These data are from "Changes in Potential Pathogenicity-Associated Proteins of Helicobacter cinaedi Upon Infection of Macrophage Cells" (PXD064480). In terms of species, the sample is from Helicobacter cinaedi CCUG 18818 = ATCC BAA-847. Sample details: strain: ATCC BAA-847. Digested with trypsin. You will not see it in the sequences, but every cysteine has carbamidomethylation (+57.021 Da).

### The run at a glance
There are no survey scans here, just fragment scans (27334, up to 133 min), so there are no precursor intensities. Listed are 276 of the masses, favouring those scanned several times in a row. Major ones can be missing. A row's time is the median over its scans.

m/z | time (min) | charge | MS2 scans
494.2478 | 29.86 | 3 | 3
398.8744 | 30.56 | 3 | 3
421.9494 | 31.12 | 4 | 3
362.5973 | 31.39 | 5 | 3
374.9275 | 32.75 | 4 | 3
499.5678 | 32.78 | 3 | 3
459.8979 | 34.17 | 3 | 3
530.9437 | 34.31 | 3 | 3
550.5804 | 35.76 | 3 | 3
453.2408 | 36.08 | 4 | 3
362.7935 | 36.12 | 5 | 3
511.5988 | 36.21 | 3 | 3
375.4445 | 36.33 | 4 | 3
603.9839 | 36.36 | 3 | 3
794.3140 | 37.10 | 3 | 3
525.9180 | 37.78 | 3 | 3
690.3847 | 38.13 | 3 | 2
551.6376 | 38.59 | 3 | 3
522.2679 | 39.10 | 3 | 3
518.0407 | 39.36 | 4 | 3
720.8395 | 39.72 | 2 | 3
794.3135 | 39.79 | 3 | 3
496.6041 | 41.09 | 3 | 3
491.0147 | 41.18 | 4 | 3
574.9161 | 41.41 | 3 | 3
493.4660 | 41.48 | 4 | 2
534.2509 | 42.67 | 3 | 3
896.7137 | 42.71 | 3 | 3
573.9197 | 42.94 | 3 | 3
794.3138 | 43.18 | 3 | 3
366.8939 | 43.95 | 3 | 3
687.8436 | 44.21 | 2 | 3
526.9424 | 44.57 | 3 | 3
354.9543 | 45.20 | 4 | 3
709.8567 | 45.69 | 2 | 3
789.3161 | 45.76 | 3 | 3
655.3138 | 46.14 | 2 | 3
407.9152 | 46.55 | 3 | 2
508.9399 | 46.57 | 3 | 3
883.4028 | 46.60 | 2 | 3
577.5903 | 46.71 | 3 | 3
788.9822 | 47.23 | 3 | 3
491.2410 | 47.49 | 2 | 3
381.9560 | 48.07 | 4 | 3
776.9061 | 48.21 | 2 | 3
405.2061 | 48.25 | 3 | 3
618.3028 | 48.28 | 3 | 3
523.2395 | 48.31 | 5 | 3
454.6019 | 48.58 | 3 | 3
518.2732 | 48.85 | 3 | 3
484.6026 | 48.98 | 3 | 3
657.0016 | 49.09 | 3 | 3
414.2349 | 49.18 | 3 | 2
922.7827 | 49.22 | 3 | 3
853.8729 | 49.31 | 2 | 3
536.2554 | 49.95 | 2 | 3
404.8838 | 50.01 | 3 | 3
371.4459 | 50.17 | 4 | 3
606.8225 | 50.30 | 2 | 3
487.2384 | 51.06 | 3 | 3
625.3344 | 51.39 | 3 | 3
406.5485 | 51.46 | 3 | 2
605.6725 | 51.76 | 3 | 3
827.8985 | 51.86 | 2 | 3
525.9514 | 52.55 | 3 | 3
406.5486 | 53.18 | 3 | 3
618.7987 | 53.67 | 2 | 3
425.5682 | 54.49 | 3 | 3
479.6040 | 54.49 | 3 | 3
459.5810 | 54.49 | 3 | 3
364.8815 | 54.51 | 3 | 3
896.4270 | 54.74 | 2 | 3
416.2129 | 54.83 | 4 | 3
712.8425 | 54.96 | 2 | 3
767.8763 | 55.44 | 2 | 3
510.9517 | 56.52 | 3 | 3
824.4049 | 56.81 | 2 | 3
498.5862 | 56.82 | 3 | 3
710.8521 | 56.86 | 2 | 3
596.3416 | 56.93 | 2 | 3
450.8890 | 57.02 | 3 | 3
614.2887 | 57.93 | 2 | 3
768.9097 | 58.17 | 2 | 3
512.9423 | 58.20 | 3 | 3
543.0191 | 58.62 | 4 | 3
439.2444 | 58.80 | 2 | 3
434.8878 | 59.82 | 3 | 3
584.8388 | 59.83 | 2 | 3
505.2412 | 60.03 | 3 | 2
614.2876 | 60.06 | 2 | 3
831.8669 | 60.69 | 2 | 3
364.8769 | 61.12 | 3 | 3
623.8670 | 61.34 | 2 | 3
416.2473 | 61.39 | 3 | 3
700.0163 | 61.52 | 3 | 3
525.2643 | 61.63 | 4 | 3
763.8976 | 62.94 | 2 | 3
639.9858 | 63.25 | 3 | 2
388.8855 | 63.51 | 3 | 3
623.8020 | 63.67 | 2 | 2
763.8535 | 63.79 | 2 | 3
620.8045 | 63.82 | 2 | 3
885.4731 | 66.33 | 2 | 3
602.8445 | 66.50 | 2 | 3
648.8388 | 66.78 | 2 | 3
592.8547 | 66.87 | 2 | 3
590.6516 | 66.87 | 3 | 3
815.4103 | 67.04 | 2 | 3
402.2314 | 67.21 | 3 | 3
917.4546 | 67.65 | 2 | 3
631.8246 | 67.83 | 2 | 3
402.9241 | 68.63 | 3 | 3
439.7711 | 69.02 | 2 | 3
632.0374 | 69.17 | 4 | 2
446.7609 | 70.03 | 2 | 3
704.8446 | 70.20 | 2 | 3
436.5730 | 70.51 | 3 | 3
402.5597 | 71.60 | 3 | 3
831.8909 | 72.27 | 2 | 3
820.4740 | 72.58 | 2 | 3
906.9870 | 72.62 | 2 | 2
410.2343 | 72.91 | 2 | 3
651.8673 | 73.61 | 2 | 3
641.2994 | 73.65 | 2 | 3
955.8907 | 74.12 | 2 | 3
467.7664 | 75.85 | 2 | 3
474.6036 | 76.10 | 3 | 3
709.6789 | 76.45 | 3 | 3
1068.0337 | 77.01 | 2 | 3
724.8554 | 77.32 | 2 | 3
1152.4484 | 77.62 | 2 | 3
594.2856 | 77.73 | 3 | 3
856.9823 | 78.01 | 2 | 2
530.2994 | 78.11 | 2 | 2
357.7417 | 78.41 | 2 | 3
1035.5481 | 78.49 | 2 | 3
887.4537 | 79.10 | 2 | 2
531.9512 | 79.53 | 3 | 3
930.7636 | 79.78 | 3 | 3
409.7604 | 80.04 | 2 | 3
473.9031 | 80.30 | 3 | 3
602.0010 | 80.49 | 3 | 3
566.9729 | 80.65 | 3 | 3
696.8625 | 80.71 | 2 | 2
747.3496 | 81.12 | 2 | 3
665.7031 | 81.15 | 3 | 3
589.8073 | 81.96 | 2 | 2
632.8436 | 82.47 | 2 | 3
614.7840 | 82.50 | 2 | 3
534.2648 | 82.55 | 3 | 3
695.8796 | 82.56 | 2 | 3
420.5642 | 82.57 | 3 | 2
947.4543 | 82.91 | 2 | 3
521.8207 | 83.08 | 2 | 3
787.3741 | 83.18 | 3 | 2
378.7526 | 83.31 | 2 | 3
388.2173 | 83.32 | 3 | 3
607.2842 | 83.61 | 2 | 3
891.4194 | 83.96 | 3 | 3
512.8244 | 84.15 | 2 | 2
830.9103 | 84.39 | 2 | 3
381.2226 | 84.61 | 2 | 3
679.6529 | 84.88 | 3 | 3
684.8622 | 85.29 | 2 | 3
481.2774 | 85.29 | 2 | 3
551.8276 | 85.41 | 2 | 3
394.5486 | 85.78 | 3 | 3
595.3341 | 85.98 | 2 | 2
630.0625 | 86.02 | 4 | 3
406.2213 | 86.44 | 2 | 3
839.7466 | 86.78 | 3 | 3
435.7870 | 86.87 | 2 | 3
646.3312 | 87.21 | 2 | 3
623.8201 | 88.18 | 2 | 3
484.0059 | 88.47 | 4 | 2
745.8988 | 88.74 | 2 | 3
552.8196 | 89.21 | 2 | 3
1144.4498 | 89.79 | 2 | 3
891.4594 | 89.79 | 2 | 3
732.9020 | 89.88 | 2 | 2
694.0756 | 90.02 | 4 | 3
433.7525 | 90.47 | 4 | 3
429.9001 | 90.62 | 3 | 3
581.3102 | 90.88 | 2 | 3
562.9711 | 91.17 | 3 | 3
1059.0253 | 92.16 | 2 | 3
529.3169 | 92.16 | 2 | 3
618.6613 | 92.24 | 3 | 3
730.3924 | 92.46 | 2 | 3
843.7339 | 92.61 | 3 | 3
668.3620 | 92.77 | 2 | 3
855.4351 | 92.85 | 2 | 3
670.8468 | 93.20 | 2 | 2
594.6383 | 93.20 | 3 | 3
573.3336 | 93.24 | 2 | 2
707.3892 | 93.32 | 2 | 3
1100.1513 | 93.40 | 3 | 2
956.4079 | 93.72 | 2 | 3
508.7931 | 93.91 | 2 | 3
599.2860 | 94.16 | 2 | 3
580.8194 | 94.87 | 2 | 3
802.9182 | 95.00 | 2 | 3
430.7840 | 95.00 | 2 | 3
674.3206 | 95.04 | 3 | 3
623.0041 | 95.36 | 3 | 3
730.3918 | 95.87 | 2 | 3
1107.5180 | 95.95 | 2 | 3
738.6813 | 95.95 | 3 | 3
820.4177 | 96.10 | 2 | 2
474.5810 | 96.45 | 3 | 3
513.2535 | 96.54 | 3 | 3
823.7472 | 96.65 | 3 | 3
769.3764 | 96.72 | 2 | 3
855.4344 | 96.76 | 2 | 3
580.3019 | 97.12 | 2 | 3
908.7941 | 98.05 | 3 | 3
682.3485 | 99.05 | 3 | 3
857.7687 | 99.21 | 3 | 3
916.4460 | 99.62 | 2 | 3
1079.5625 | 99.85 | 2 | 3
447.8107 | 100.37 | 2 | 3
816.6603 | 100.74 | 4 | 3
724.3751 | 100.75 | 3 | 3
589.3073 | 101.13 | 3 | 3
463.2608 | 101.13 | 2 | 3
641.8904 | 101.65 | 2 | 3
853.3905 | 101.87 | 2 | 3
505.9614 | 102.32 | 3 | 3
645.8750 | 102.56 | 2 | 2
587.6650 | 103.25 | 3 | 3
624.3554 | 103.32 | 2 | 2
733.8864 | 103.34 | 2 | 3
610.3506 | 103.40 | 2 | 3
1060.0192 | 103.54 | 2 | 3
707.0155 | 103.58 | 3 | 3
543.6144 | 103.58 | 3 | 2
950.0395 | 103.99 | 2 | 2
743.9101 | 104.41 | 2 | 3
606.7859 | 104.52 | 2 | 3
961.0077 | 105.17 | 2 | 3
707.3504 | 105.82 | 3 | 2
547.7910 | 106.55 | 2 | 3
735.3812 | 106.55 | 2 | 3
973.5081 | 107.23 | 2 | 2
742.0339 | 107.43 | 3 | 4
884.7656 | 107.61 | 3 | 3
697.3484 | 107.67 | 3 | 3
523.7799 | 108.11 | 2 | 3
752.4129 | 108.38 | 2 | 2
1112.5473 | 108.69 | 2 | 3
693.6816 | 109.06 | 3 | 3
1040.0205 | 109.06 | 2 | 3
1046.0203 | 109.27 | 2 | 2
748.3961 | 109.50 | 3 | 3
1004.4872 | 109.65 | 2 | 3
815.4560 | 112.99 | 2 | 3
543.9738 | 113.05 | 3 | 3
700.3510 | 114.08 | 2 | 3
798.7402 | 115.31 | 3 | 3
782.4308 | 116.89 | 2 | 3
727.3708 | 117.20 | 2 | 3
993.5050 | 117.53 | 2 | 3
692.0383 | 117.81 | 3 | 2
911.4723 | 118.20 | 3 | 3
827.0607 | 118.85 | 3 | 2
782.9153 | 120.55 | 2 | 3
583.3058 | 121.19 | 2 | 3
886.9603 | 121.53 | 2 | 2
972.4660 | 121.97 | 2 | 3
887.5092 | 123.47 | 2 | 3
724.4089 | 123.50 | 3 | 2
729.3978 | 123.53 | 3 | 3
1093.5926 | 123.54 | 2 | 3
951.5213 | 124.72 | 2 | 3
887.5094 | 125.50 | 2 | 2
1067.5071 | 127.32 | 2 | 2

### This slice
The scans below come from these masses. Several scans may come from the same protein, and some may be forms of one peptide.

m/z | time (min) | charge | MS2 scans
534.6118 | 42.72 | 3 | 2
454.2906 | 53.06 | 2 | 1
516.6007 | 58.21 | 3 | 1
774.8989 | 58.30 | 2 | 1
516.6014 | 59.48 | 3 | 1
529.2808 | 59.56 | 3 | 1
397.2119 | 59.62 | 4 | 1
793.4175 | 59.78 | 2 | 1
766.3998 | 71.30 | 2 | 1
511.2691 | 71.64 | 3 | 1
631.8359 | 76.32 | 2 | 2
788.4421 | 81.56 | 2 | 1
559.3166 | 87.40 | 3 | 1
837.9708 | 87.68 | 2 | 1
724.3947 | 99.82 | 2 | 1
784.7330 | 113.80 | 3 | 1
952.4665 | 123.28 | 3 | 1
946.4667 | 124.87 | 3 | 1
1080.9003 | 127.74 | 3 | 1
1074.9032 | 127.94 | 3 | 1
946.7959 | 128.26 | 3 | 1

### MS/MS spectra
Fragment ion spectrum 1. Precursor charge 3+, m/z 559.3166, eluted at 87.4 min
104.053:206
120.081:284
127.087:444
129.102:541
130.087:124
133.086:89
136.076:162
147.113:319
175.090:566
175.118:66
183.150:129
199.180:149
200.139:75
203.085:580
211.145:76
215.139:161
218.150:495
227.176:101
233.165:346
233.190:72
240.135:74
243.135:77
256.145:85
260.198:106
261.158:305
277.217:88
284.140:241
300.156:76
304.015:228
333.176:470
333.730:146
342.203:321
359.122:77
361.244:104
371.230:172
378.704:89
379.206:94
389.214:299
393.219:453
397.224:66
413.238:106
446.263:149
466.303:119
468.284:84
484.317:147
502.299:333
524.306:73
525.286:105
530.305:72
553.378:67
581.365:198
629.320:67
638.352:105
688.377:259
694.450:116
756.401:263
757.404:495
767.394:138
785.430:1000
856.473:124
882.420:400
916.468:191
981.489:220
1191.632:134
Candidate: IEKLPIVDENYTLK picked at isotope +1
Est. probability: 99%
From: Inosine-5'-monophosphate dehydrogenase (guaB, A0AAI8ML05)
Annotated peaks: 147.113 = y1 +K | 260.198 = y2 +L | 361.244 = y3 +T | 524.306 = y4 +Y | 638.352 = y5 +N | 767.394 = y6 +E | 882.420 = y7 +D | 981.489 = y8 +V | 1191.632 = y10 +PI | 243.135 = b2 +IE | 371.230 = b3 +K | 484.317 = b4 +L | 581.365 = b5 +P | 694.450 = b6 +I | 129.102 = y1-H2O | 130.087 = y1-NH3 | 466.303 = b4-H2O | 446.263 = b8-NH3^2+ | 756.401 = b13-NH3^2+ | 215.139 = a2 | 359.122 = internal DEN | 468.284 = internal EKLP | 136.076 = imm. Y

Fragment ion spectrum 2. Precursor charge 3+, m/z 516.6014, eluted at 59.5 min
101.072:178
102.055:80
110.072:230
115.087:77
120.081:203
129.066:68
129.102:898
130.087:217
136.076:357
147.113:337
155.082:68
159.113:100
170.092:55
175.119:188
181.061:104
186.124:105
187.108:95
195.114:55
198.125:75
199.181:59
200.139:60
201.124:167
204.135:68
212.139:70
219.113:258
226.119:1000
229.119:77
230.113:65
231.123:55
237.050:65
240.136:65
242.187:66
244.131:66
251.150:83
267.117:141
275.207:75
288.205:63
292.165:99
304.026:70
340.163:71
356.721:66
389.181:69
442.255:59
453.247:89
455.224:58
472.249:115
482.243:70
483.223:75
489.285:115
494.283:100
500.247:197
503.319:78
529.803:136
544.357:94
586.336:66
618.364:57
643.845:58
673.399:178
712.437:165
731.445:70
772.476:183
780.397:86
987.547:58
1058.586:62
Candidate: NM[Oxidation]DIASQVEQIKR
Est. probability: 90%
From: Inosine-5'-monophosphate dehydrogenase (guaB, A0AAI8ML05)
Annotated peaks: 175.119 = y1 +R | 544.357 = y4 +QIK | 673.399 = y5 +E | 772.476 = y6 +V | 987.547 = y8 +SQ | 494.283 = y8^2+ | 1058.586 = y9 +A | 529.803 = y9^2+ | 586.336 = y10^2+ +I | 643.845 = y11^2+ +D | 200.139 = y3-NH3^2+ | 442.255 = y7-NH3^2+ | 101.072 = imm. Q | 102.055 = imm. E

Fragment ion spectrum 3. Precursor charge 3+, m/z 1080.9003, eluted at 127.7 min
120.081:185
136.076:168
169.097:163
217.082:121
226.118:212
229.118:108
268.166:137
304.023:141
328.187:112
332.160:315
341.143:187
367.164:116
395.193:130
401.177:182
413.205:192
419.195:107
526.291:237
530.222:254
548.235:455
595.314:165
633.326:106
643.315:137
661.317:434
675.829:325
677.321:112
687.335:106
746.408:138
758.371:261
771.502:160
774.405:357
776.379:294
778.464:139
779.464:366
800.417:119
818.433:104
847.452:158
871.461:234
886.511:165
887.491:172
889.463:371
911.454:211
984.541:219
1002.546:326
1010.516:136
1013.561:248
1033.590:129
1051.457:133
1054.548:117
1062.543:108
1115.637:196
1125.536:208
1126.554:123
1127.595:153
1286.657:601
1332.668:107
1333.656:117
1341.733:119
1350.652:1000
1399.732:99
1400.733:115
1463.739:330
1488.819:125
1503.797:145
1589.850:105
Candidate: ALTFEDVLLIPAYSEILPQDVSTQTM[Oxidation]LSK picked at isotope +2
Est. probability: 90%
From: Inosine-5'-monophosphate dehydrogenase (guaB, A0AAI8ML05)
Annotated peaks: 595.314 = y5 | 911.454 = y8 +STQ | 1010.516 = y9 +V | 1125.536 = y10 +D | 1350.652 = y12 +PQ | 675.829 = y12^2+ | 1463.739 = y13 +L | 677.321 = b6 | 776.379 = b7 +V | 889.463 = b8 +L | 1002.546 = b9 +L | 1115.637 = b10 +I | 847.452 = y8-CH4SO | 1286.657 = y12-CH4SO | 1399.732 = y13-CH4SO | 268.166 = b3-H2O | 758.371 = b7-H2O | 871.461 = b8-H2O | 984.541 = b9-H2O | 328.187 = internal DVL | 332.160 = internal PAY | 341.143 = internal PQD | 419.195 = internal PAYS | 548.235 = internal PAYSE | 661.317 = internal PAYSEI | 120.081 = imm. F | 136.076 = imm. Y | 1400.733 = y13-CH4SO isotope

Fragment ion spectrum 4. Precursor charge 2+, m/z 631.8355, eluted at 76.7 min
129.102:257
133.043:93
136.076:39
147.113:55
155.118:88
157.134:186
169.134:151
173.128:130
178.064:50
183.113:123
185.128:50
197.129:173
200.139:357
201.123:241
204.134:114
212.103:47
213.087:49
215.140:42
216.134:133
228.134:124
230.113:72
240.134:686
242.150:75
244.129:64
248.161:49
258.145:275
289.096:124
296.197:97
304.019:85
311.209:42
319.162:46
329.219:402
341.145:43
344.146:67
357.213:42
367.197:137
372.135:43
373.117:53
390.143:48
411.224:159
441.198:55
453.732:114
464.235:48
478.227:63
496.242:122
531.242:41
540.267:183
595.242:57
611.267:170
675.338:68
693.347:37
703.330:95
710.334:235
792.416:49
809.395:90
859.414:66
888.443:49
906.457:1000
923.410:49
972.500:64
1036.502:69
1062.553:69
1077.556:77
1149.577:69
Candidate: ISGVPVVDEYGK
Est. probability: 99%
From: Inosine-5'-monophosphate dehydrogenase (guaB, A0AAI8ML05)
Annotated peaks: 147.113 = y1 +K | 204.134 = y2 +G | 367.197 = y3 +Y | 496.242 = y4 +E | 611.267 = y5 +D | 710.334 = y6 +V | 906.457 = y8 +PV | 453.732 = y8^2+ | 1062.553 = y10 +GV | 1149.577 = y11 +S | 201.123 = b2 +IS | 258.145 = b3 +G | 357.213 = b4 +V | 129.102 = y1-H2O | 478.227 = y4-H2O | 888.443 = y8-H2O | 183.113 = b2-H2O | 240.134 = b3-H2O | 173.128 = a2 | 329.219 = a4 | 169.134 = internal VP-CO | 197.129 = internal VP | 244.129 = internal SGV | 296.197 = internal VPV | 344.146 = internal VDE | 411.224 = internal PVVD | 540.267 = internal PVVDE | 703.330 = internal PVVDEY | 136.076 = imm. Y

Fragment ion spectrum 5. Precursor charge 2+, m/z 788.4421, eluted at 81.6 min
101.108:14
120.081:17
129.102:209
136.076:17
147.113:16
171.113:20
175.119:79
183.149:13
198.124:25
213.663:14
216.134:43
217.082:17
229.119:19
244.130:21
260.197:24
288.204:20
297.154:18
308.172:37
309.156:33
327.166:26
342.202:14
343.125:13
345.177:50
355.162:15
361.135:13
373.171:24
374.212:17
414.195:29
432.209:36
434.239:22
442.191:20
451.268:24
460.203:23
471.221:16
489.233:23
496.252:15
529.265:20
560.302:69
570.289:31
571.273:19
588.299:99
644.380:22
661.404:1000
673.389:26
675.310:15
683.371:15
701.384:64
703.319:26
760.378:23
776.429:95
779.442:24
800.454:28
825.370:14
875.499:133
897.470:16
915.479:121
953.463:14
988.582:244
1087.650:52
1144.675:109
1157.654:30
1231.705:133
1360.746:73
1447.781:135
Candidate: KSESGVIVDPIYIR
Est. probability: 99%
From: Inosine-5'-monophosphate dehydrogenase (guaB, A0AAI8ML05)
Annotated peaks: 175.119 = y1 +R | 288.204 = y2 +I | 451.268 = y3 +Y | 661.404 = y5 +PI | 776.429 = y6 +D | 875.499 = y7 +V | 988.582 = y8 +I | 1087.650 = y9 +V | 1144.675 = y10 +G | 1231.705 = y11 +S | 1360.746 = y12 +E | 1447.781 = y13 +S | 216.134 = b2 +KS | 345.177 = b3 +E | 432.209 = b4 +S | 489.233 = b5 +G | 588.299 = b6 +V | 701.384 = b7 +I | 800.454 = b8 +V | 915.479 = b9 +D | 434.239 = y3-NH3 | 644.380 = y5-NH3 | 198.124 = b2-H2O | 327.166 = b3-H2O | 414.195 = b4-H2O | 471.221 = b5-H2O | 570.289 = b6-H2O | 571.273 = b6-NH3 | 683.371 = b7-H2O | 897.470 = b9-H2O | 101.108 = a1 | 560.302 = a6 | 673.389 = a7 | 779.442 = precursor-H2O^2+ | 217.082 = internal SE | 244.130 = internal SGV | 361.135 = internal SESG | 373.171 = internal ESGV | 136.076 = imm. Y

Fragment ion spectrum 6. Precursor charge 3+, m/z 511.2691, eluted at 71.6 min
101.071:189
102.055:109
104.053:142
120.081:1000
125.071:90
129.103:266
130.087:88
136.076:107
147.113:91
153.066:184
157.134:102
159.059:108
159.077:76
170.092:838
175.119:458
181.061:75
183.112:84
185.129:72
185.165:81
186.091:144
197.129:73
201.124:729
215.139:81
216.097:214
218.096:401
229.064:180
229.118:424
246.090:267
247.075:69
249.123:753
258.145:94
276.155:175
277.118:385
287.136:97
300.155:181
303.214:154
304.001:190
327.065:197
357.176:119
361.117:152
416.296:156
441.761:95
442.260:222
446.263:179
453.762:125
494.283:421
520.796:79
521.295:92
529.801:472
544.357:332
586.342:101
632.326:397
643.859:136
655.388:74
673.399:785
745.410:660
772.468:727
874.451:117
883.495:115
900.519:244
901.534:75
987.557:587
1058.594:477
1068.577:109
Against scan 2, this peptide measures about 16.00 Da lighter. Shared peaks include that scan's y5, y6, y8, y8^2+, y9, y9^2+, y10^2+ and y11^2+.
Candidate: NMDIASQVEQIKR
Est. probability: 99%
From: Inosine-5'-monophosphate dehydrogenase (guaB, A0AAI8ML05)
Annotated peaks: 175.119 = y1 +R | 303.214 = y2 +K | 416.296 = y3 +I | 544.357 = y4 +Q | 673.399 = y5 +E | 772.468 = y6 +V | 900.519 = y7 +Q | 987.557 = y8 +S | 494.283 = y8^2+ | 1058.594 = y9 +A | 529.801 = y9^2+ | 586.342 = y10^2+ +I | 643.859 = y11^2+ +D | 246.090 = b2 +NM | 361.117 = b3 +D | 655.388 = y5-H2O | 883.495 = y7-NH3 | 441.761 = y7-H2O^2+ | 520.796 = y9-H2O^2+ | 229.064 = b2-NH3 | 218.096 = a2 | 157.134 = internal IA-CO | 159.077 = internal AS | 185.129 = internal IA | 201.124 = internal DI-CO | 216.097 = internal SQ | 229.118 = internal DI | 247.075 = internal MD | 287.136 = internal ASQ | 300.155 = internal DIA | 357.176 = internal QVE | 101.071 = imm. Q | 102.055 = imm. E | 104.053 = imm. M | 521.295 = y9-H2O^2+ isotope

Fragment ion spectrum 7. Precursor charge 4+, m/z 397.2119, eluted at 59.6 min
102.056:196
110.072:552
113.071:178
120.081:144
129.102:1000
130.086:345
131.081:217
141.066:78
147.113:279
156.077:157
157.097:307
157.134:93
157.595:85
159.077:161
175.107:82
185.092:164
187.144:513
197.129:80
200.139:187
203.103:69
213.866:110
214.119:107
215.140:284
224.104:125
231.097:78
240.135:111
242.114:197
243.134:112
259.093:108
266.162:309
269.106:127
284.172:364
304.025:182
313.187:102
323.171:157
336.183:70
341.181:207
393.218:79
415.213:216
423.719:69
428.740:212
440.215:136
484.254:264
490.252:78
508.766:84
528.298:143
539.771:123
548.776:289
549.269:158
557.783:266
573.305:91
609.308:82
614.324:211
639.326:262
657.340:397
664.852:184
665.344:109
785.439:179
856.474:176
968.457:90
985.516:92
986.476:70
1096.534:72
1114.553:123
Candidate: VGTTLEEAKEIMHK
Est. probability: 99%
From: Inosine-5'-monophosphate dehydrogenase (guaB, A0AAI8ML05)
Annotated peaks: 147.113 = y1 +K | 284.172 = y2 +H | 415.213 = y3 +M | 528.298 = y4 +I | 657.340 = y5 +E | 785.439 = y6 +K | 393.218 = y6^2+ | 856.474 = y7 +A | 428.740 = y7^2+ | 985.516 = y8 +E | 1114.553 = y9 +E | 557.783 = y9^2+ | 614.324 = y10^2+ +L | 664.852 = y11^2+ +T | 157.097 = b2 +VG | 130.086 = y1-NH3 | 266.162 = y2-H2O | 639.326 = y5-H2O | 484.254 = y8-H2O^2+ | 548.776 = y9-H2O^2+ | 549.269 = y9-NH3^2+ | 240.135 = b3-H2O | 341.181 = b4-H2O | 129.102 = a2 | 131.081 = internal GT-CO | 141.066 = internal GT-H2O | 159.077 = internal GT | 175.107 = internal TT-CO | 185.092 = internal TT-H2O | 187.144 = internal TL-CO | 197.129 = internal TL-H2O | 200.139 = internal AK | 203.103 = internal TT | 215.140 = internal TL | 231.097 = internal EE-CO | 243.134 = internal LE | 259.093 = internal EE | 269.106 = internal MH | 102.056 = imm. E | 110.072 = imm. H

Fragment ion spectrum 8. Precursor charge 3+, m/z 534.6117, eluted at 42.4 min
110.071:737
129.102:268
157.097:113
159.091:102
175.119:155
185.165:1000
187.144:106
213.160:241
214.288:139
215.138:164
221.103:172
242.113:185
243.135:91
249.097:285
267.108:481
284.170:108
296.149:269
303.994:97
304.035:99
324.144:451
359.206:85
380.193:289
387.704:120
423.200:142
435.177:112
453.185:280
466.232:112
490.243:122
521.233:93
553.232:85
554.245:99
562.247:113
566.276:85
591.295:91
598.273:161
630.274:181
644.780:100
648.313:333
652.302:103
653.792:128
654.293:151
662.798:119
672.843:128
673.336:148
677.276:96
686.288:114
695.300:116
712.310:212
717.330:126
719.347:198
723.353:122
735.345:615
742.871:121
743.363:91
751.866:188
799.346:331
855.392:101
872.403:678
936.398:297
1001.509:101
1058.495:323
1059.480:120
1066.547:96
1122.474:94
Relative to scan 7, this peptide measures about 15.99 Da heavier. The peaks in common include that scan's b2 and y2. Shifted by that mass, divided by the ion's charge: that scan's y5 to 673.336, y8 to 1001.509, y11^2+ to 672.843.
Candidate: VGTTLEEAKEIM[Oxidation]HK
Est. probability: 90%
From: Inosine-5'-monophosphate dehydrogenase (guaB, A0AAI8ML05)
Annotated peaks: 284.170 = y2 +HK | 673.336 = y5 +EIM[Oxidation] | 1001.509 = y8 +EAK | 672.843 = y11^2+ +TLE | 751.866 = y13^2+ +GT | 157.097 = b2 +VG | 1066.547 = y9-CH4SO | 742.871 = y13-H2O^2+ | 743.363 = y13-NH3^2+ | 719.347 = b13-H2O^2+ | 129.102 = a2 | 110.071 = imm. H
Apparently also in the isolation window: VLEHWHSGTMTM[Oxidation]R (3+, m/z 534.25): 175.119 = y1 | 213.160 = b2 | 423.200 = y3 | 554.245 = y4 | 712.310 = y6 | 799.346 = y7 | 936.398 = y8 | 1122.474 = y9

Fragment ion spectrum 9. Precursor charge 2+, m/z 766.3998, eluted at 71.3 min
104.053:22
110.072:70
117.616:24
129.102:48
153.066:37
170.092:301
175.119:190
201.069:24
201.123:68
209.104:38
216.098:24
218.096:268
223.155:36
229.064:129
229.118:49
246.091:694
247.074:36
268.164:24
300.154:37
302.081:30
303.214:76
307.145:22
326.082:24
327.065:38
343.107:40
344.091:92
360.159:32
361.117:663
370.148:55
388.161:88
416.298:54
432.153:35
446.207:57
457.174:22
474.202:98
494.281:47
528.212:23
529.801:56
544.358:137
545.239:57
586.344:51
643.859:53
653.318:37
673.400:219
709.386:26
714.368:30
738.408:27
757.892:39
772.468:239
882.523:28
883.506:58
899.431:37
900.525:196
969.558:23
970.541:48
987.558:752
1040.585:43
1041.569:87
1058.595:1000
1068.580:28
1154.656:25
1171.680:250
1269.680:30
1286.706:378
Same neutral mass as scan 6, in a different charge state and at about the same time. Recurring here: scan 6's y6, y7, y8, y8^2+, y9, y9^2+, y10^2+ and y11^2+.
Candidate: NMDIASQVEQIKR
Est. probability: 99%
From: Inosine-5'-monophosphate dehydrogenase (guaB, A0AAI8ML05)
Annotated peaks: 175.119 = y1 +R | 303.214 = y2 +K | 416.298 = y3 +I | 544.358 = y4 +Q | 673.400 = y5 +E | 772.468 = y6 +V | 900.525 = y7 +Q | 987.558 = y8 +S | 494.281 = y8^2+ | 1058.595 = y9 +A | 529.801 = y9^2+ | 1171.680 = y10 +I | 586.344 = y10^2+ | 1286.706 = y11 +D | 643.859 = y11^2+ | 246.091 = b2 +NM | 361.117 = b3 +D | 474.202 = b4 +I | 545.239 = b5 +A | 882.523 = y7-H2O | 883.506 = y7-NH3 | 970.541 = y8-NH3 | 1040.585 = y9-H2O | 1041.569 = y9-NH3 | 1154.656 = y10-NH3 | 1269.680 = y11-NH3 | 229.064 = b2-NH3 | 343.107 = b3-H2O | 344.091 = b3-NH3 | 457.174 = b4-NH3 | 528.212 = b5-NH3 | 218.096 = a2 | 446.207 = a4 | 757.892 = precursor-NH3^2+ | 201.123 = internal DI-CO | 216.098 = internal SQ | 229.118 = internal DI | 247.074 = internal MD | 300.154 = internal DIA | 360.159 = internal MDI | 104.053 = imm. M

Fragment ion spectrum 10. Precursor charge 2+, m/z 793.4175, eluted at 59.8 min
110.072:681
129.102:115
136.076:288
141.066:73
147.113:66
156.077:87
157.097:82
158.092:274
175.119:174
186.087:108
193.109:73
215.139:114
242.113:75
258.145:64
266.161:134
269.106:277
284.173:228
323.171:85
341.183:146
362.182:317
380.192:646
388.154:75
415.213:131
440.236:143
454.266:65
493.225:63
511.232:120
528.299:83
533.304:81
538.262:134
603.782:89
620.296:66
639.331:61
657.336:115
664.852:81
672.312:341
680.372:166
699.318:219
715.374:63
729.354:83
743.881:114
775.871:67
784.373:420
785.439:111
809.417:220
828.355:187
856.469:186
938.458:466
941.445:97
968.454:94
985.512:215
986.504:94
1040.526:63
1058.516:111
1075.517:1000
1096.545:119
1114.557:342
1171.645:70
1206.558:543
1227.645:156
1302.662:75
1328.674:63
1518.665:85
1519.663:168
Same neutral mass as scan 7, in a different charge state and at about the same time. The peaks in common include that scan's y3, y4, y5, y6, y7, y8, y9 and y11^2+.
Candidate: VGTTLEEAKEIMHK
Est. probability: 99%
From: Inosine-5'-monophosphate dehydrogenase (guaB, A0AAI8ML05)
Annotated peaks: 147.113 = y1 +K | 284.173 = y2 +H | 415.213 = y3 +M | 528.299 = y4 +I | 657.336 = y5 +E | 785.439 = y6 +K | 856.469 = y7 +A | 985.512 = y8 +E | 1114.557 = y9 +E | 1227.645 = y10 +L | 1328.674 = y11 +T | 664.852 = y11^2+ | 715.374 = y12^2+ +T | 743.881 = y13^2+ +G | 157.097 = b2 +VG | 258.145 = b3 +T | 1302.662 = b12 | 266.161 = y2-H2O | 639.331 = y5-H2O | 1096.545 = y9-H2O | 341.183 = b4-H2O | 454.266 = b5-H2O | 1040.526 = b10-H2O | 129.102 = a2 | 110.072 = imm. H
Apparently also in the isolation window: ELHMHEEFSGLTR (2+, m/z 793.38): 175.119 = y1 | 380.192 = b3 | 511.232 = b4 | 533.304 = y5 | 680.372 = y6 | 809.417 = y7 | 938.458 = y8 | 1075.517 = y9 | 1206.558 = y10

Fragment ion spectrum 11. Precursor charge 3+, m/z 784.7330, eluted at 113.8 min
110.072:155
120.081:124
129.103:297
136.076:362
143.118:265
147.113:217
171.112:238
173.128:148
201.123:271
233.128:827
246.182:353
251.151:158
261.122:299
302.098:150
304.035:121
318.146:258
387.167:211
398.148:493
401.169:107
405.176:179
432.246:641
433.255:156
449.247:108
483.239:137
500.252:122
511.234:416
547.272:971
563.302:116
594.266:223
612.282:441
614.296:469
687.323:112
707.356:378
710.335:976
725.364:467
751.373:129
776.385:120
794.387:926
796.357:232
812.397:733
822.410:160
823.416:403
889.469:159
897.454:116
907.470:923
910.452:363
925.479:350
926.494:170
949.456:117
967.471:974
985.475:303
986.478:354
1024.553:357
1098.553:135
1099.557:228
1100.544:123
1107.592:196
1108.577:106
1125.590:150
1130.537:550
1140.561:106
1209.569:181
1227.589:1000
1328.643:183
Candidate: none found

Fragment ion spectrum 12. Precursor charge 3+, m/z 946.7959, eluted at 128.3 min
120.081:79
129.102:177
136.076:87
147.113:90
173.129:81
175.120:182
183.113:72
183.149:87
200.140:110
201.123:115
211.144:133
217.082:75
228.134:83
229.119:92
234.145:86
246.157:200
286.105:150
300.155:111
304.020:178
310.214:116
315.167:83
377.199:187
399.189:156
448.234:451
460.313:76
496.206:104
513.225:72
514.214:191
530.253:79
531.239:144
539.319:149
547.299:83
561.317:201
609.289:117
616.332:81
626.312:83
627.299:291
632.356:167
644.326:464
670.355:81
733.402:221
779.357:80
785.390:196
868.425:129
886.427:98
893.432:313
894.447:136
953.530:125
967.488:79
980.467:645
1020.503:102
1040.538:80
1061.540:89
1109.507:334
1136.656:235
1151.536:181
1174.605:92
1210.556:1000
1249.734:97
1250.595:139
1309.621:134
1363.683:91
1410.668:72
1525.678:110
Candidate: N[Deamidated]TSLNIPLVSAAMDTVTESCTAIAMAR
Est. probability: 98%
From: Inosine-5'-monophosphate dehydrogenase (guaB, A0AAI8ML05)
Annotated peaks: 175.120 = y1 +R | 246.157 = y2 +A | 377.199 = y3 +M | 448.234 = y4 +A | 561.317 = y5 +I | 632.356 = y6 +A | 733.402 = y7 +T | 893.432 = y8 +C | 980.467 = y9 +S | 1109.507 = y10 +E | 1210.556 = y11 +T | 1309.621 = y12 +V | 1410.668 = y13 +T | 217.082 = b2 +N[Deamidated]T | 531.239 = b5 +SLN | 644.326 = b6 +I | 953.530 = b9 +PLV | 286.105 = b3-H2O | 399.189 = b4-H2O | 513.225 = b5-H2O | 514.214 = b5-NH3 | 626.312 = b6-H2O | 627.299 = b6-NH3 | 616.332 = a6 | 173.129 = internal SL-CO | 183.113 = internal SL-H2O | 183.149 = internal IP-CO | 200.140 = internal LN-CO | 201.123 = internal SL | 211.144 = internal IP | 228.134 = internal LN | 310.214 = internal PLV | 315.167 = internal SLN | 539.319 = internal PLVSAA

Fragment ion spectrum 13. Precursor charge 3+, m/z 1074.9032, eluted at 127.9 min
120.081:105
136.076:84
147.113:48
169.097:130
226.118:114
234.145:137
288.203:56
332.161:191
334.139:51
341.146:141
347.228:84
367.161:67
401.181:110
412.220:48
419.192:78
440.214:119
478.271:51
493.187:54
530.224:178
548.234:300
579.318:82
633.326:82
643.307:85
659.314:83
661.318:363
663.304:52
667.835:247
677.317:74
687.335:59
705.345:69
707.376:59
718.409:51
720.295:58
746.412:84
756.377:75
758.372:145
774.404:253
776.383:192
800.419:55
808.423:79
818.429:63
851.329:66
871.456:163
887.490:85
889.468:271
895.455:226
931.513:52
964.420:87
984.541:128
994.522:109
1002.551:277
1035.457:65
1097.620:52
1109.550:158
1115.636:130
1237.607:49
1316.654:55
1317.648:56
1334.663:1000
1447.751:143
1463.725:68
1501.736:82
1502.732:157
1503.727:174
Candidate: ALTFEDVLLIPAYSEILPQDVSTQTMLSK
Est. probability: 99%
From: Inosine-5'-monophosphate dehydrogenase (guaB, A0AAI8ML05)
Annotated peaks: 147.113 = y1 +K | 234.145 = y2 +S | 347.228 = y3 +L | 478.271 = y4 +M | 579.318 = y5 +T | 707.376 = y6 +Q | 808.423 = y7 +T | 895.455 = y8 +S | 994.522 = y9 +V | 1109.550 = y10 +D | 1237.607 = y11 +Q | 1334.663 = y12 +P | 667.835 = y12^2+ | 1447.751 = y13 +L | 677.317 = b6 | 776.383 = b7 +V | 889.468 = b8 +L | 1002.551 = b9 +L | 1115.636 = b10 +I | 1316.654 = y12-H2O | 1317.648 = y12-NH3 | 758.372 = b7-H2O | 871.456 = b8-H2O | 984.541 = b9-H2O | 1097.620 = b10-H2O | 169.097 = internal PA | 226.118 = internal PQ | 332.161 = internal PAY | 341.146 = internal PQD | 419.192 = internal PAYS | 440.214 = internal PQDV | 548.234 = internal PAYSE | 661.318 = internal PAYSEI | 120.081 = imm. F | 136.076 = imm. Y

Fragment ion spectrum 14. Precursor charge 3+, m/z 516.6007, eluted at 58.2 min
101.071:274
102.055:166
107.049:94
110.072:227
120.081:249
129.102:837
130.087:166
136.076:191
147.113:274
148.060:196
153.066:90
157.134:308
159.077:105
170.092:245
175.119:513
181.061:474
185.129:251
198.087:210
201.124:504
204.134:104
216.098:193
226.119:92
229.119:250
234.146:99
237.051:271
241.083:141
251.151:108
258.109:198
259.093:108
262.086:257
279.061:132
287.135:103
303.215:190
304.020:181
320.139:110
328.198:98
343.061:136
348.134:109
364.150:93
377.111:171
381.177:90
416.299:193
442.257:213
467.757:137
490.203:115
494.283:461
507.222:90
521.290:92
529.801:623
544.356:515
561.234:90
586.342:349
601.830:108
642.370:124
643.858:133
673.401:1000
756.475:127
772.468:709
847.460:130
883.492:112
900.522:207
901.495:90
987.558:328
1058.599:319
Same precursor as scan 2. Recurring here: that scan's y5, y6, y8, y8^2+, y9, y9^2+, y10^2+ and y11^2+.
Candidate: NM[Oxidation]DIASQVEQIKR
Est. probability: 99%
From: Inosine-5'-monophosphate dehydrogenase (guaB, A0AAI8ML05)
Annotated peaks: 175.119 = y1 +R | 303.215 = y2 +K | 416.299 = y3 +I | 544.356 = y4 +Q | 673.401 = y5 +E | 772.468 = y6 +V | 900.522 = y7 +Q | 987.558 = y8 +S | 494.283 = y8^2+ | 1058.599 = y9 +A | 529.801 = y9^2+ | 586.342 = y10^2+ +I | 643.858 = y11^2+ +D | 262.086 = b2 +NM[Oxidation] | 377.111 = b3 +D | 561.234 = b5 +IA | 328.198 = y5-H2O^2+ | 442.257 = y7-NH3^2+ | 521.290 = y9-NH3^2+ | 198.087 = b2-CH4SO | 157.134 = internal IA-CO | 159.077 = internal AS | 185.129 = internal IA | 201.124 = internal DI-CO | 216.098 = internal SQ | 229.119 = internal DI | 258.109 = internal EQ | 287.135 = internal ASQ | 101.071 = imm. Q | 102.055 = imm. E

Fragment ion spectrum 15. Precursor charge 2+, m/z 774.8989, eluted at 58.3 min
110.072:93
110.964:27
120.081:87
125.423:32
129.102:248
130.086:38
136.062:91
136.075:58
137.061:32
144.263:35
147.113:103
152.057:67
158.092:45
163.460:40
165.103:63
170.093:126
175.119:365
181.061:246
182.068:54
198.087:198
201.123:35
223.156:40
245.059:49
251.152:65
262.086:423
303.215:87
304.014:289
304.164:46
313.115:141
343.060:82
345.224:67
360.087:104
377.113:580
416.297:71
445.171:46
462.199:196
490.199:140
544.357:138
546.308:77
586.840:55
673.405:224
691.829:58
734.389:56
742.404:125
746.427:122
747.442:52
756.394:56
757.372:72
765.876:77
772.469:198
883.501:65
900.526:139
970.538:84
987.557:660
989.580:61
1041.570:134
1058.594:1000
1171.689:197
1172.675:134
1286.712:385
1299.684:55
Candidate: NM[Oxidation]DIASQVEQIKR picked at isotope +1
Est. probability: 99%
From: Inosine-5'-monophosphate dehydrogenase (guaB, A0AAI8ML05)
Annotated peaks: 175.119 = y1 +R | 303.215 = y2 +K | 416.297 = y3 +I | 544.357 = y4 +Q | 673.405 = y5 +E | 772.469 = y6 +V | 900.526 = y7 +Q | 987.557 = y8 +S | 1058.594 = y9 +A | 1171.689 = y10 +I | 1286.712 = y11 +D | 262.086 = b2 +NM[Oxidation] | 377.113 = b3 +D | 490.199 = b4 +I | 158.092 = y1-NH3 | 883.501 = y7-NH3 | 970.538 = y8-NH3 | 1041.570 = y9-NH3 | 198.087 = b2-CH4SO | 245.059 = b2-NH3 | 313.115 = b3-CH4SO | 360.087 = b3-NH3 | 765.876 = precursor-NH3^2+

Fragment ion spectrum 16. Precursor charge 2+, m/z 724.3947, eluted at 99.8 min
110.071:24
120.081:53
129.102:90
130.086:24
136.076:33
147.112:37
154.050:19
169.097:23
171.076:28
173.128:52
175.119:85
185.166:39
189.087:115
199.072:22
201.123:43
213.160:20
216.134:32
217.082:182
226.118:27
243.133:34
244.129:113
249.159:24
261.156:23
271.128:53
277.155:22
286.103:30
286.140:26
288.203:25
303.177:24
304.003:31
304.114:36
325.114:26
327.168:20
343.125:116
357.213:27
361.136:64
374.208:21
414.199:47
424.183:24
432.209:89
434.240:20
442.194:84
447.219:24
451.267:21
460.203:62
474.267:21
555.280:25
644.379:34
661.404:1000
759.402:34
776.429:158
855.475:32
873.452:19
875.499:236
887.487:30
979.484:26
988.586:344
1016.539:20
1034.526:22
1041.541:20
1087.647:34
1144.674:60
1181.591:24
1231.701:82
Against scan 5, this peptide measures about 128.09 Da lighter. The peaks in common include that scan's y3, y5, y6, y7, y8, y9, y10 and y11. Moved by the same mass: that scan's b3 to 217.082 (b2 here), b4 to 304.114 (b3 here), b5 to 361.136 (b4 here), b6 to 460.203 (b5 here).
Candidate: SESGVIVDPIYIR
Est. probability: 99%
From: Inosine-5'-monophosphate dehydrogenase (guaB, A0AAI8ML05)
Annotated peaks: 175.119 = y1 +R | 288.203 = y2 +I | 451.267 = y3 +Y | 661.404 = y5 +PI | 776.429 = y6 +D | 875.499 = y7 +V | 988.586 = y8 +I | 1087.647 = y9 +V | 1144.674 = y10 +G | 1231.701 = y11 +S | 217.082 = b2 +SE | 304.114 = b3 +S | 361.136 = b4 +G | 460.203 = b5 +V | 434.240 = y3-NH3 | 644.379 = y5-NH3 | 759.402 = y6-NH3 | 199.072 = b2-H2O | 286.103 = b3-H2O | 343.125 = b4-H2O | 442.194 = b5-H2O | 555.280 = b6-H2O | 189.087 = a2 | 432.209 = a5 | 185.166 = internal VI-CO | 213.160 = internal VI | 226.118 = internal SGV-H2O | 244.129 = internal SGV | 249.159 = internal IY-CO | 277.155 = internal IY | 357.213 = internal SGVI | 374.208 = internal PIY | 136.076 = imm. Y

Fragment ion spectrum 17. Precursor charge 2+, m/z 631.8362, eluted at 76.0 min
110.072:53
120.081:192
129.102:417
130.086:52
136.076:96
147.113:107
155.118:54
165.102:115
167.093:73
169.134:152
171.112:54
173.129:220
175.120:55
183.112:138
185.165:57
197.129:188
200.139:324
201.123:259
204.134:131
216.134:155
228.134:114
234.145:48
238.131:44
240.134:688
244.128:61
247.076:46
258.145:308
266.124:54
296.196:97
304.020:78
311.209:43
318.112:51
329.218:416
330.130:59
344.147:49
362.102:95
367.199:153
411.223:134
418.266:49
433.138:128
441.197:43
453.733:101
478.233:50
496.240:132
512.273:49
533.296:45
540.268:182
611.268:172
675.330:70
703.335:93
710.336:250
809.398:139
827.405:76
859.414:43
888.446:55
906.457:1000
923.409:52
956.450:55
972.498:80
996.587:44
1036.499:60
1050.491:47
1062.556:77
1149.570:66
The same precursor as scan 4. Recurring here: scan 4's y3, y4, y5, y6, y8, y8^2+, y10 and y11.
Candidate: ISGVPVVDEYGK
Est. probability: 99%
From: Inosine-5'-monophosphate dehydrogenase (guaB, A0AAI8ML05)
Annotated peaks: 147.113 = y1 +K | 204.134 = y2 +G | 367.199 = y3 +Y | 496.240 = y4 +E | 611.268 = y5 +D | 710.336 = y6 +V | 809.398 = y7 +V | 906.457 = y8 +P | 453.733 = y8^2+ | 1062.556 = y10 +GV | 1149.570 = y11 +S | 201.123 = b2 +IS | 258.145 = b3 +G | 129.102 = y1-H2O | 130.086 = y1-NH3 | 478.233 = y4-H2O | 888.446 = y8-H2O | 183.112 = b2-H2O | 240.134 = b3-H2O | 173.129 = a2 | 169.134 = internal VP-CO | 197.129 = internal VP | 244.128 = internal SGV | 296.196 = internal VPV | 344.147 = internal VDE | 411.223 = internal PVVD | 540.268 = internal PVVDE | 136.076 = imm. Y

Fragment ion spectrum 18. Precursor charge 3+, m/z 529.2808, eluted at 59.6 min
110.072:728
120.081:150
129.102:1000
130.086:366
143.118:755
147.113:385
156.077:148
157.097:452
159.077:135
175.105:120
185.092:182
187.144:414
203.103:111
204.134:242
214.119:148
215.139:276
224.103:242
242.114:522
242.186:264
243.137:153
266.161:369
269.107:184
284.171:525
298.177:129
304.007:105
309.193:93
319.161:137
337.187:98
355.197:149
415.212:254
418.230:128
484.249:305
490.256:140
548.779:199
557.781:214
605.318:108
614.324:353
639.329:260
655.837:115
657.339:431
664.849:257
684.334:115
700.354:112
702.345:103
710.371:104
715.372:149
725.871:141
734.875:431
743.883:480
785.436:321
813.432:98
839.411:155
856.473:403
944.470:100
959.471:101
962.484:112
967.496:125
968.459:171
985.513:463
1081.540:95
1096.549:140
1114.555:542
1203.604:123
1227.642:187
The same neutral mass as scan 10, in a different charge state and at about the same time. Recurring here: that scan's y6, y7, y8, y9, y10, y11^2+, y12^2+ and y13^2+.
Candidate: VGTTLEEAKEIMHK
Est. probability: 99%
From: Inosine-5'-monophosphate dehydrogenase (guaB, A0AAI8ML05)
Annotated peaks: 147.113 = y1 +K | 284.171 = y2 +H | 415.212 = y3 +M | 657.339 = y5 +EI | 785.436 = y6 +K | 856.473 = y7 +A | 985.513 = y8 +E | 1114.555 = y9 +E | 557.781 = y9^2+ | 1227.642 = y10 +L | 614.324 = y10^2+ | 664.849 = y11^2+ +T | 715.372 = y12^2+ +T | 743.883 = y13^2+ +G | 157.097 = b2 +VG | 130.086 = y1-NH3 | 266.161 = y2-H2O | 639.329 = y5-H2O | 967.496 = y8-H2O | 1096.549 = y9-H2O | 548.779 = y9-H2O^2+ | 605.318 = y10-H2O^2+ | 655.837 = y11-H2O^2+ | 734.875 = y13-H2O^2+ | 129.102 = a2 | 159.077 = internal GT | 185.092 = internal TT-H2O | 187.144 = internal TL-CO | 203.103 = internal TT | 215.139 = internal TL | 243.137 = internal LE | 269.107 = internal MH | 110.072 = imm. H

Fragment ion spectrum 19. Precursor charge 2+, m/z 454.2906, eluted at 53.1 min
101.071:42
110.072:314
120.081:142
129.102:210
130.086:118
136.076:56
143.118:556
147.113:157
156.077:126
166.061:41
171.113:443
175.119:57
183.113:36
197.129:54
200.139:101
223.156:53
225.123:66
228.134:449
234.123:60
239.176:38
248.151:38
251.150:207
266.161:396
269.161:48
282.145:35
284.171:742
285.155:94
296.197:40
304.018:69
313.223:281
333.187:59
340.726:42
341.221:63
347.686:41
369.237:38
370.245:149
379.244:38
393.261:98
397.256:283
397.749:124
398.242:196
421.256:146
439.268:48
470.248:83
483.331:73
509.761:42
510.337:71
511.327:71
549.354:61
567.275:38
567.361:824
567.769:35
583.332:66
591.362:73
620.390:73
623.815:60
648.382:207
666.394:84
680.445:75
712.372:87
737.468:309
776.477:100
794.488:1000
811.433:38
Candidate: LGGIGIIHK
Est. probability: 99%
From: Inosine-5'-monophosphate dehydrogenase (guaB, A0AAI8ML05)
Annotated peaks: 147.113 = y1 +K | 284.171 = y2 +H | 397.256 = y3 +I | 510.337 = y4 +I | 567.361 = y5 +G | 680.445 = y6 +I | 340.726 = y6^2+ | 737.468 = y7 +G | 369.237 = y7^2+ | 794.488 = y8 +G | 397.749 = y8^2+ | 171.113 = b2 +LG | 228.134 = b3 +G | 341.221 = b4 +I | 398.242 = b5 +G | 511.327 = b6 +I | 129.102 = y1-H2O | 130.086 = y1-NH3 | 266.161 = y2-H2O | 379.244 = y3-H2O | 143.118 = a2 | 200.139 = a3 | 313.223 = a4 | 370.245 = a5 | 483.331 = a6 | 223.156 = internal IH-CO | 251.150 = internal IH | 285.155 = internal GGIG | 421.256 = internal GIIH | 110.072 = imm. H

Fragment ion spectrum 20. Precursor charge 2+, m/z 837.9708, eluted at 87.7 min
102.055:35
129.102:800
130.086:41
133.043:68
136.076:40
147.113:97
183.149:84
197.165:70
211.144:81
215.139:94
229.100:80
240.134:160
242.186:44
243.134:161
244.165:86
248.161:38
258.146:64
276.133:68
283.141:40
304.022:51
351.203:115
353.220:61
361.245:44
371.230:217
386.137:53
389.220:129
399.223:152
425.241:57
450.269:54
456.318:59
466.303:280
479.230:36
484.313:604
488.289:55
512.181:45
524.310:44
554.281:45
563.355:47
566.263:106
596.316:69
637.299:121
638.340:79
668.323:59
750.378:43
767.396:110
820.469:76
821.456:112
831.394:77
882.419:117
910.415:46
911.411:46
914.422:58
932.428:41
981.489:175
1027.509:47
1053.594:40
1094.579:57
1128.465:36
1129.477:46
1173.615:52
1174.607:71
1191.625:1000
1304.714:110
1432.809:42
Candidate: IEKLPIVDENYTLK
Est. probability: 99%
From: Inosine-5'-monophosphate dehydrogenase (guaB, A0AAI8ML05)
Annotated peaks: 147.113 = y1 +K | 361.245 = y3 +TL | 524.310 = y4 +Y | 767.396 = y6 +EN | 882.419 = y7 +D | 981.489 = y8 +V | 1094.579 = y9 +I | 1191.625 = y10 +P | 596.316 = y10^2+ | 1304.714 = y11 +L | 1432.809 = y12 +K | 243.134 = b2 +IE | 371.230 = b3 +K | 484.313 = b4 +L | 129.102 = y1-H2O | 130.086 = y1-NH3 | 242.186 = y2-H2O | 1173.615 = y10-H2O | 1174.607 = y10-NH3 | 353.220 = b3-H2O | 466.303 = b4-H2O | 563.355 = b5-H2O | 215.139 = a2 | 456.318 = a4 | 183.149 = internal LP-CO | 211.144 = internal LP | 240.134 = internal EK-H2O | 258.146 = internal EK | 425.241 = internal PIVD | 554.281 = internal PIVDE | 668.323 = internal PIVDEN | 102.055 = imm. E | 136.076 = imm. Y

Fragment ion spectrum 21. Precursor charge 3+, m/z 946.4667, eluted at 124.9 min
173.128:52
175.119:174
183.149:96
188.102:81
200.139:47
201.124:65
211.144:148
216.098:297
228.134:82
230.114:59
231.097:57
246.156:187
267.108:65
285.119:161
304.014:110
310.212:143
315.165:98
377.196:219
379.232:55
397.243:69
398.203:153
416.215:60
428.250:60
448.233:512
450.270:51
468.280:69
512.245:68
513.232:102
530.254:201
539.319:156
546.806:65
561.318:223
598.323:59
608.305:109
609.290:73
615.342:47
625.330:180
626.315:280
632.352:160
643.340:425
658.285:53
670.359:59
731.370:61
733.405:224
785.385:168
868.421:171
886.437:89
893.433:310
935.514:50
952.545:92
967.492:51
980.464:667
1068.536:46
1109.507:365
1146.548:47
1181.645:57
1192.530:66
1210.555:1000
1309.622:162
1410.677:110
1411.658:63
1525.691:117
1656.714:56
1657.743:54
Relative to scan 12, this peptide measures about 0.99 Da lighter. Shared peaks include scan 12's y6, y7, y8, y9, y10, y11, y12 and y13. Moved by the same mass: scan 12's b2 to 216.098, b5 to 530.254, b6 to 643.340, b9 to 952.545.
Candidate: NTSLNIPLVSAAMDTVTESCTAIAMAR
Est. probability: 99%
From: Inosine-5'-monophosphate dehydrogenase (guaB, A0AAI8ML05)
Annotated peaks: 175.119 = y1 +R | 246.156 = y2 +A | 377.196 = y3 +M | 448.233 = y4 +A | 561.318 = y5 +I | 632.352 = y6 +A | 733.405 = y7 +T | 893.433 = y8 +C | 980.464 = y9 +S | 1109.507 = y10 +E | 1210.555 = y11 +T | 1309.622 = y12 +V | 1410.677 = y13 +T | 1525.691 = y14 +D | 216.098 = b2 +NT | 416.215 = b4 +SL | 530.254 = b5 +N | 643.340 = b6 +I | 952.545 = b9 +PLV | 1181.645 = b12 +SAA | 285.119 = b3-H2O | 398.203 = b4-H2O | 512.245 = b5-H2O | 513.232 = b5-NH3 | 625.330 = b6-H2O | 626.315 = b6-NH3 | 935.514 = b9-NH3 | 188.102 = a2 | 615.342 = a6 | 173.128 = internal SL-CO | 183.149 = internal IP-CO | 200.139 = internal LN-CO | 201.124 = internal SL | 211.144 = internal IP | 228.134 = internal LN | 230.114 = internal SAA | 231.097 = internal TE | 310.212 = internal PLV | 315.165 = internal SLN | 397.243 = internal PLVS | 428.250 = internal SLNI | 468.280 = internal PLVSA | 539.319 = internal PLVSAA

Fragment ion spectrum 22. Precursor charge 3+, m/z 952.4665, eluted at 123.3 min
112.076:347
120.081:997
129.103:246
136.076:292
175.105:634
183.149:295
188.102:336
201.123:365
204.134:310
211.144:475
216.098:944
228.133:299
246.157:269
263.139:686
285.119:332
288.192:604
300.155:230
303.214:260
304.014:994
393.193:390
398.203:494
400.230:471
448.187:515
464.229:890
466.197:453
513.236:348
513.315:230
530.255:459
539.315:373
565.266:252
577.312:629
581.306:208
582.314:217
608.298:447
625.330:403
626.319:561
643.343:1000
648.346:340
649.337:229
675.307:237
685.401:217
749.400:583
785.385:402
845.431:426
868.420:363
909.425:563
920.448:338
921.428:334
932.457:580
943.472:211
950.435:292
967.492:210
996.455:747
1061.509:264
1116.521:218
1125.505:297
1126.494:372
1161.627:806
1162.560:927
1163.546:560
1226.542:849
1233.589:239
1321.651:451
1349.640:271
Candidate: NTSLNIPLVSAAMDTVTESCTAIAM[Oxidation]AR picked at isotope +2
Est. probability: 99%
From: Inosine-5'-monophosphate dehydrogenase (guaB, A0AAI8ML05)
Annotated peaks: 246.157 = y2 +AR | 393.193 = y3 +M[Oxidation] | 464.229 = y4 +A | 577.312 = y5 +I | 648.346 = y6 +A | 749.400 = y7 +T | 909.425 = y8 +C | 996.455 = y9 +S | 1125.505 = y10 +E | 1226.542 = y11 +T | 1162.560 = y22^2+ | 216.098 = b2 +NT | 530.255 = b5 +SLN | 643.343 = b6 +I | 400.230 = y4-CH4SO | 513.315 = y5-CH4SO | 685.401 = y7-CH4SO | 845.431 = y8-CH4SO | 932.457 = y9-CH4SO | 1061.509 = y10-CH4SO | 285.119 = b3-H2O | 398.203 = b4-H2O | 513.236 = b5-NH3 | 625.330 = b6-H2O | 626.319 = b6-NH3 | 188.102 = a2 | 539.315 = internal PLVSAA

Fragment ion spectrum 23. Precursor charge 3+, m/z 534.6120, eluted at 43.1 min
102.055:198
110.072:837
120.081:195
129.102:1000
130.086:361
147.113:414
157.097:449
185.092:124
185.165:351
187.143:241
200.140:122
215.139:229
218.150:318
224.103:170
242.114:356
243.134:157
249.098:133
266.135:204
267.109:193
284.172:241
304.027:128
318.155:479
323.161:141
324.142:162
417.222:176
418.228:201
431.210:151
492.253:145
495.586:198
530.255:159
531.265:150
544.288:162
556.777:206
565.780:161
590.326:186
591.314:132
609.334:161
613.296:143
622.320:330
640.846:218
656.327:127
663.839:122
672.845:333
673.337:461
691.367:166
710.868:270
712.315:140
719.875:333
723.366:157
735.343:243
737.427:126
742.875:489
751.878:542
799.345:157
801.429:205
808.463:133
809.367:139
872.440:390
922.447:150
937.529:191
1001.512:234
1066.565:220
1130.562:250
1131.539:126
Same precursor as scan 8. Shared peaks include scan 8's b2, y2, y5, y8, y11^2+ and y13^2+.
Candidate: VGTTLEEAKEIM[Oxidation]HK
Est. probability: 99%
From: Inosine-5'-monophosphate dehydrogenase (guaB, A0AAI8ML05)
Annotated peaks: 147.113 = y1 +K | 284.172 = y2 +H | 431.210 = y3 +M[Oxidation] | 544.288 = y4 +I | 673.337 = y5 +E | 801.429 = y6 +K | 1001.512 = y8 +EA | 1130.562 = y9 +E | 565.780 = y9^2+ | 622.320 = y10^2+ +L | 672.845 = y11^2+ +T | 723.366 = y12^2+ +T | 751.878 = y13^2+ +G | 157.097 = b2 +VG | 130.086 = y1-NH3 | 609.334 = y5-CH4SO | 737.427 = y6-CH4SO | 808.463 = y7-CH4SO | 492.253 = y8-H2O^2+ | 556.777 = y9-H2O^2+ | 590.326 = y10-CH4SO^2+ | 640.846 = y11-CH4SO^2+ | 663.839 = y11-H2O^2+ | 691.367 = y12-CH4SO^2+ | 719.875 = y13-CH4SO^2+ | 742.875 = y13-H2O^2+ | 129.102 = a2 | 187.143 = internal TL-CO | 200.140 = internal AK | 215.139 = internal TL | 243.134 = internal LE | 102.055 = imm. E | 110.072 = imm. H

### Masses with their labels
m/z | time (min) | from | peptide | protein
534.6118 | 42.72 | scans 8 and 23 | VGTTLEEAKEIM[Oxidation]HK | guaB
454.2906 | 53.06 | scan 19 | LGGIGIIHK | guaB
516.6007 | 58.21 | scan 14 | NM[Oxidation]DIASQVEQIKR | guaB
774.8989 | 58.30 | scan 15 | NM[Oxidation]DIASQVEQIKR picked at isotope +1 | guaB
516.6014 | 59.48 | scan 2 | NM[Oxidation]DIASQVEQIKR | guaB
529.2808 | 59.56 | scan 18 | VGTTLEEAKEIMHK | guaB
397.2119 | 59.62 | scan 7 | VGTTLEEAKEIMHK | guaB
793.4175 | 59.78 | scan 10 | VGTTLEEAKEIMHK | guaB
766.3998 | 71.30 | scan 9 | NMDIASQVEQIKR | guaB
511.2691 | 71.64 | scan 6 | NMDIASQVEQIKR | guaB
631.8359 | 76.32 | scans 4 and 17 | ISGVPVVDEYGK | guaB
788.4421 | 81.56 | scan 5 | KSESGVIVDPIYIR | guaB
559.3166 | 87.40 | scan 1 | IEKLPIVDENYTLK picked at isotope +1 | guaB
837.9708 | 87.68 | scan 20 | IEKLPIVDENYTLK | guaB
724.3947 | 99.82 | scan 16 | SESGVIVDPIYIR | guaB
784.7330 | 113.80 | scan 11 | unknown | -
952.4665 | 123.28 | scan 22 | NTSLNIPLVSAAMDTVTESCTAIAM[Oxidation]AR picked at isotope +2 | guaB
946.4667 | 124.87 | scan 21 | NTSLNIPLVSAAMDTVTESCTAIAMAR | guaB
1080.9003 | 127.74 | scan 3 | ALTFEDVLLIPAYSEILPQDVSTQTM[Oxidation]LSK picked at isotope +2 | guaB
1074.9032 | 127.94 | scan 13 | ALTFEDVLLIPAYSEILPQDVSTQTMLSK | guaB
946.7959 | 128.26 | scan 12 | N[Deamidated]TSLNIPLVSAAMDTVTESCTAIAMAR | guaB

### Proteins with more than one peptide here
- Scans 1, 2, 3, 4, 5, 6, 7, 8, 9, 10, 12, 13, 14, 15, 16, 17, 18, 19, 20, 21, 22 and 23: 9 peptides of Inosine-5'-monophosphate dehydrogenase (guaB, A0AAI8ML05). These scans cover residues 7-84, 87-100, 117-128, 162-175 and 178-191 of its 481 residues.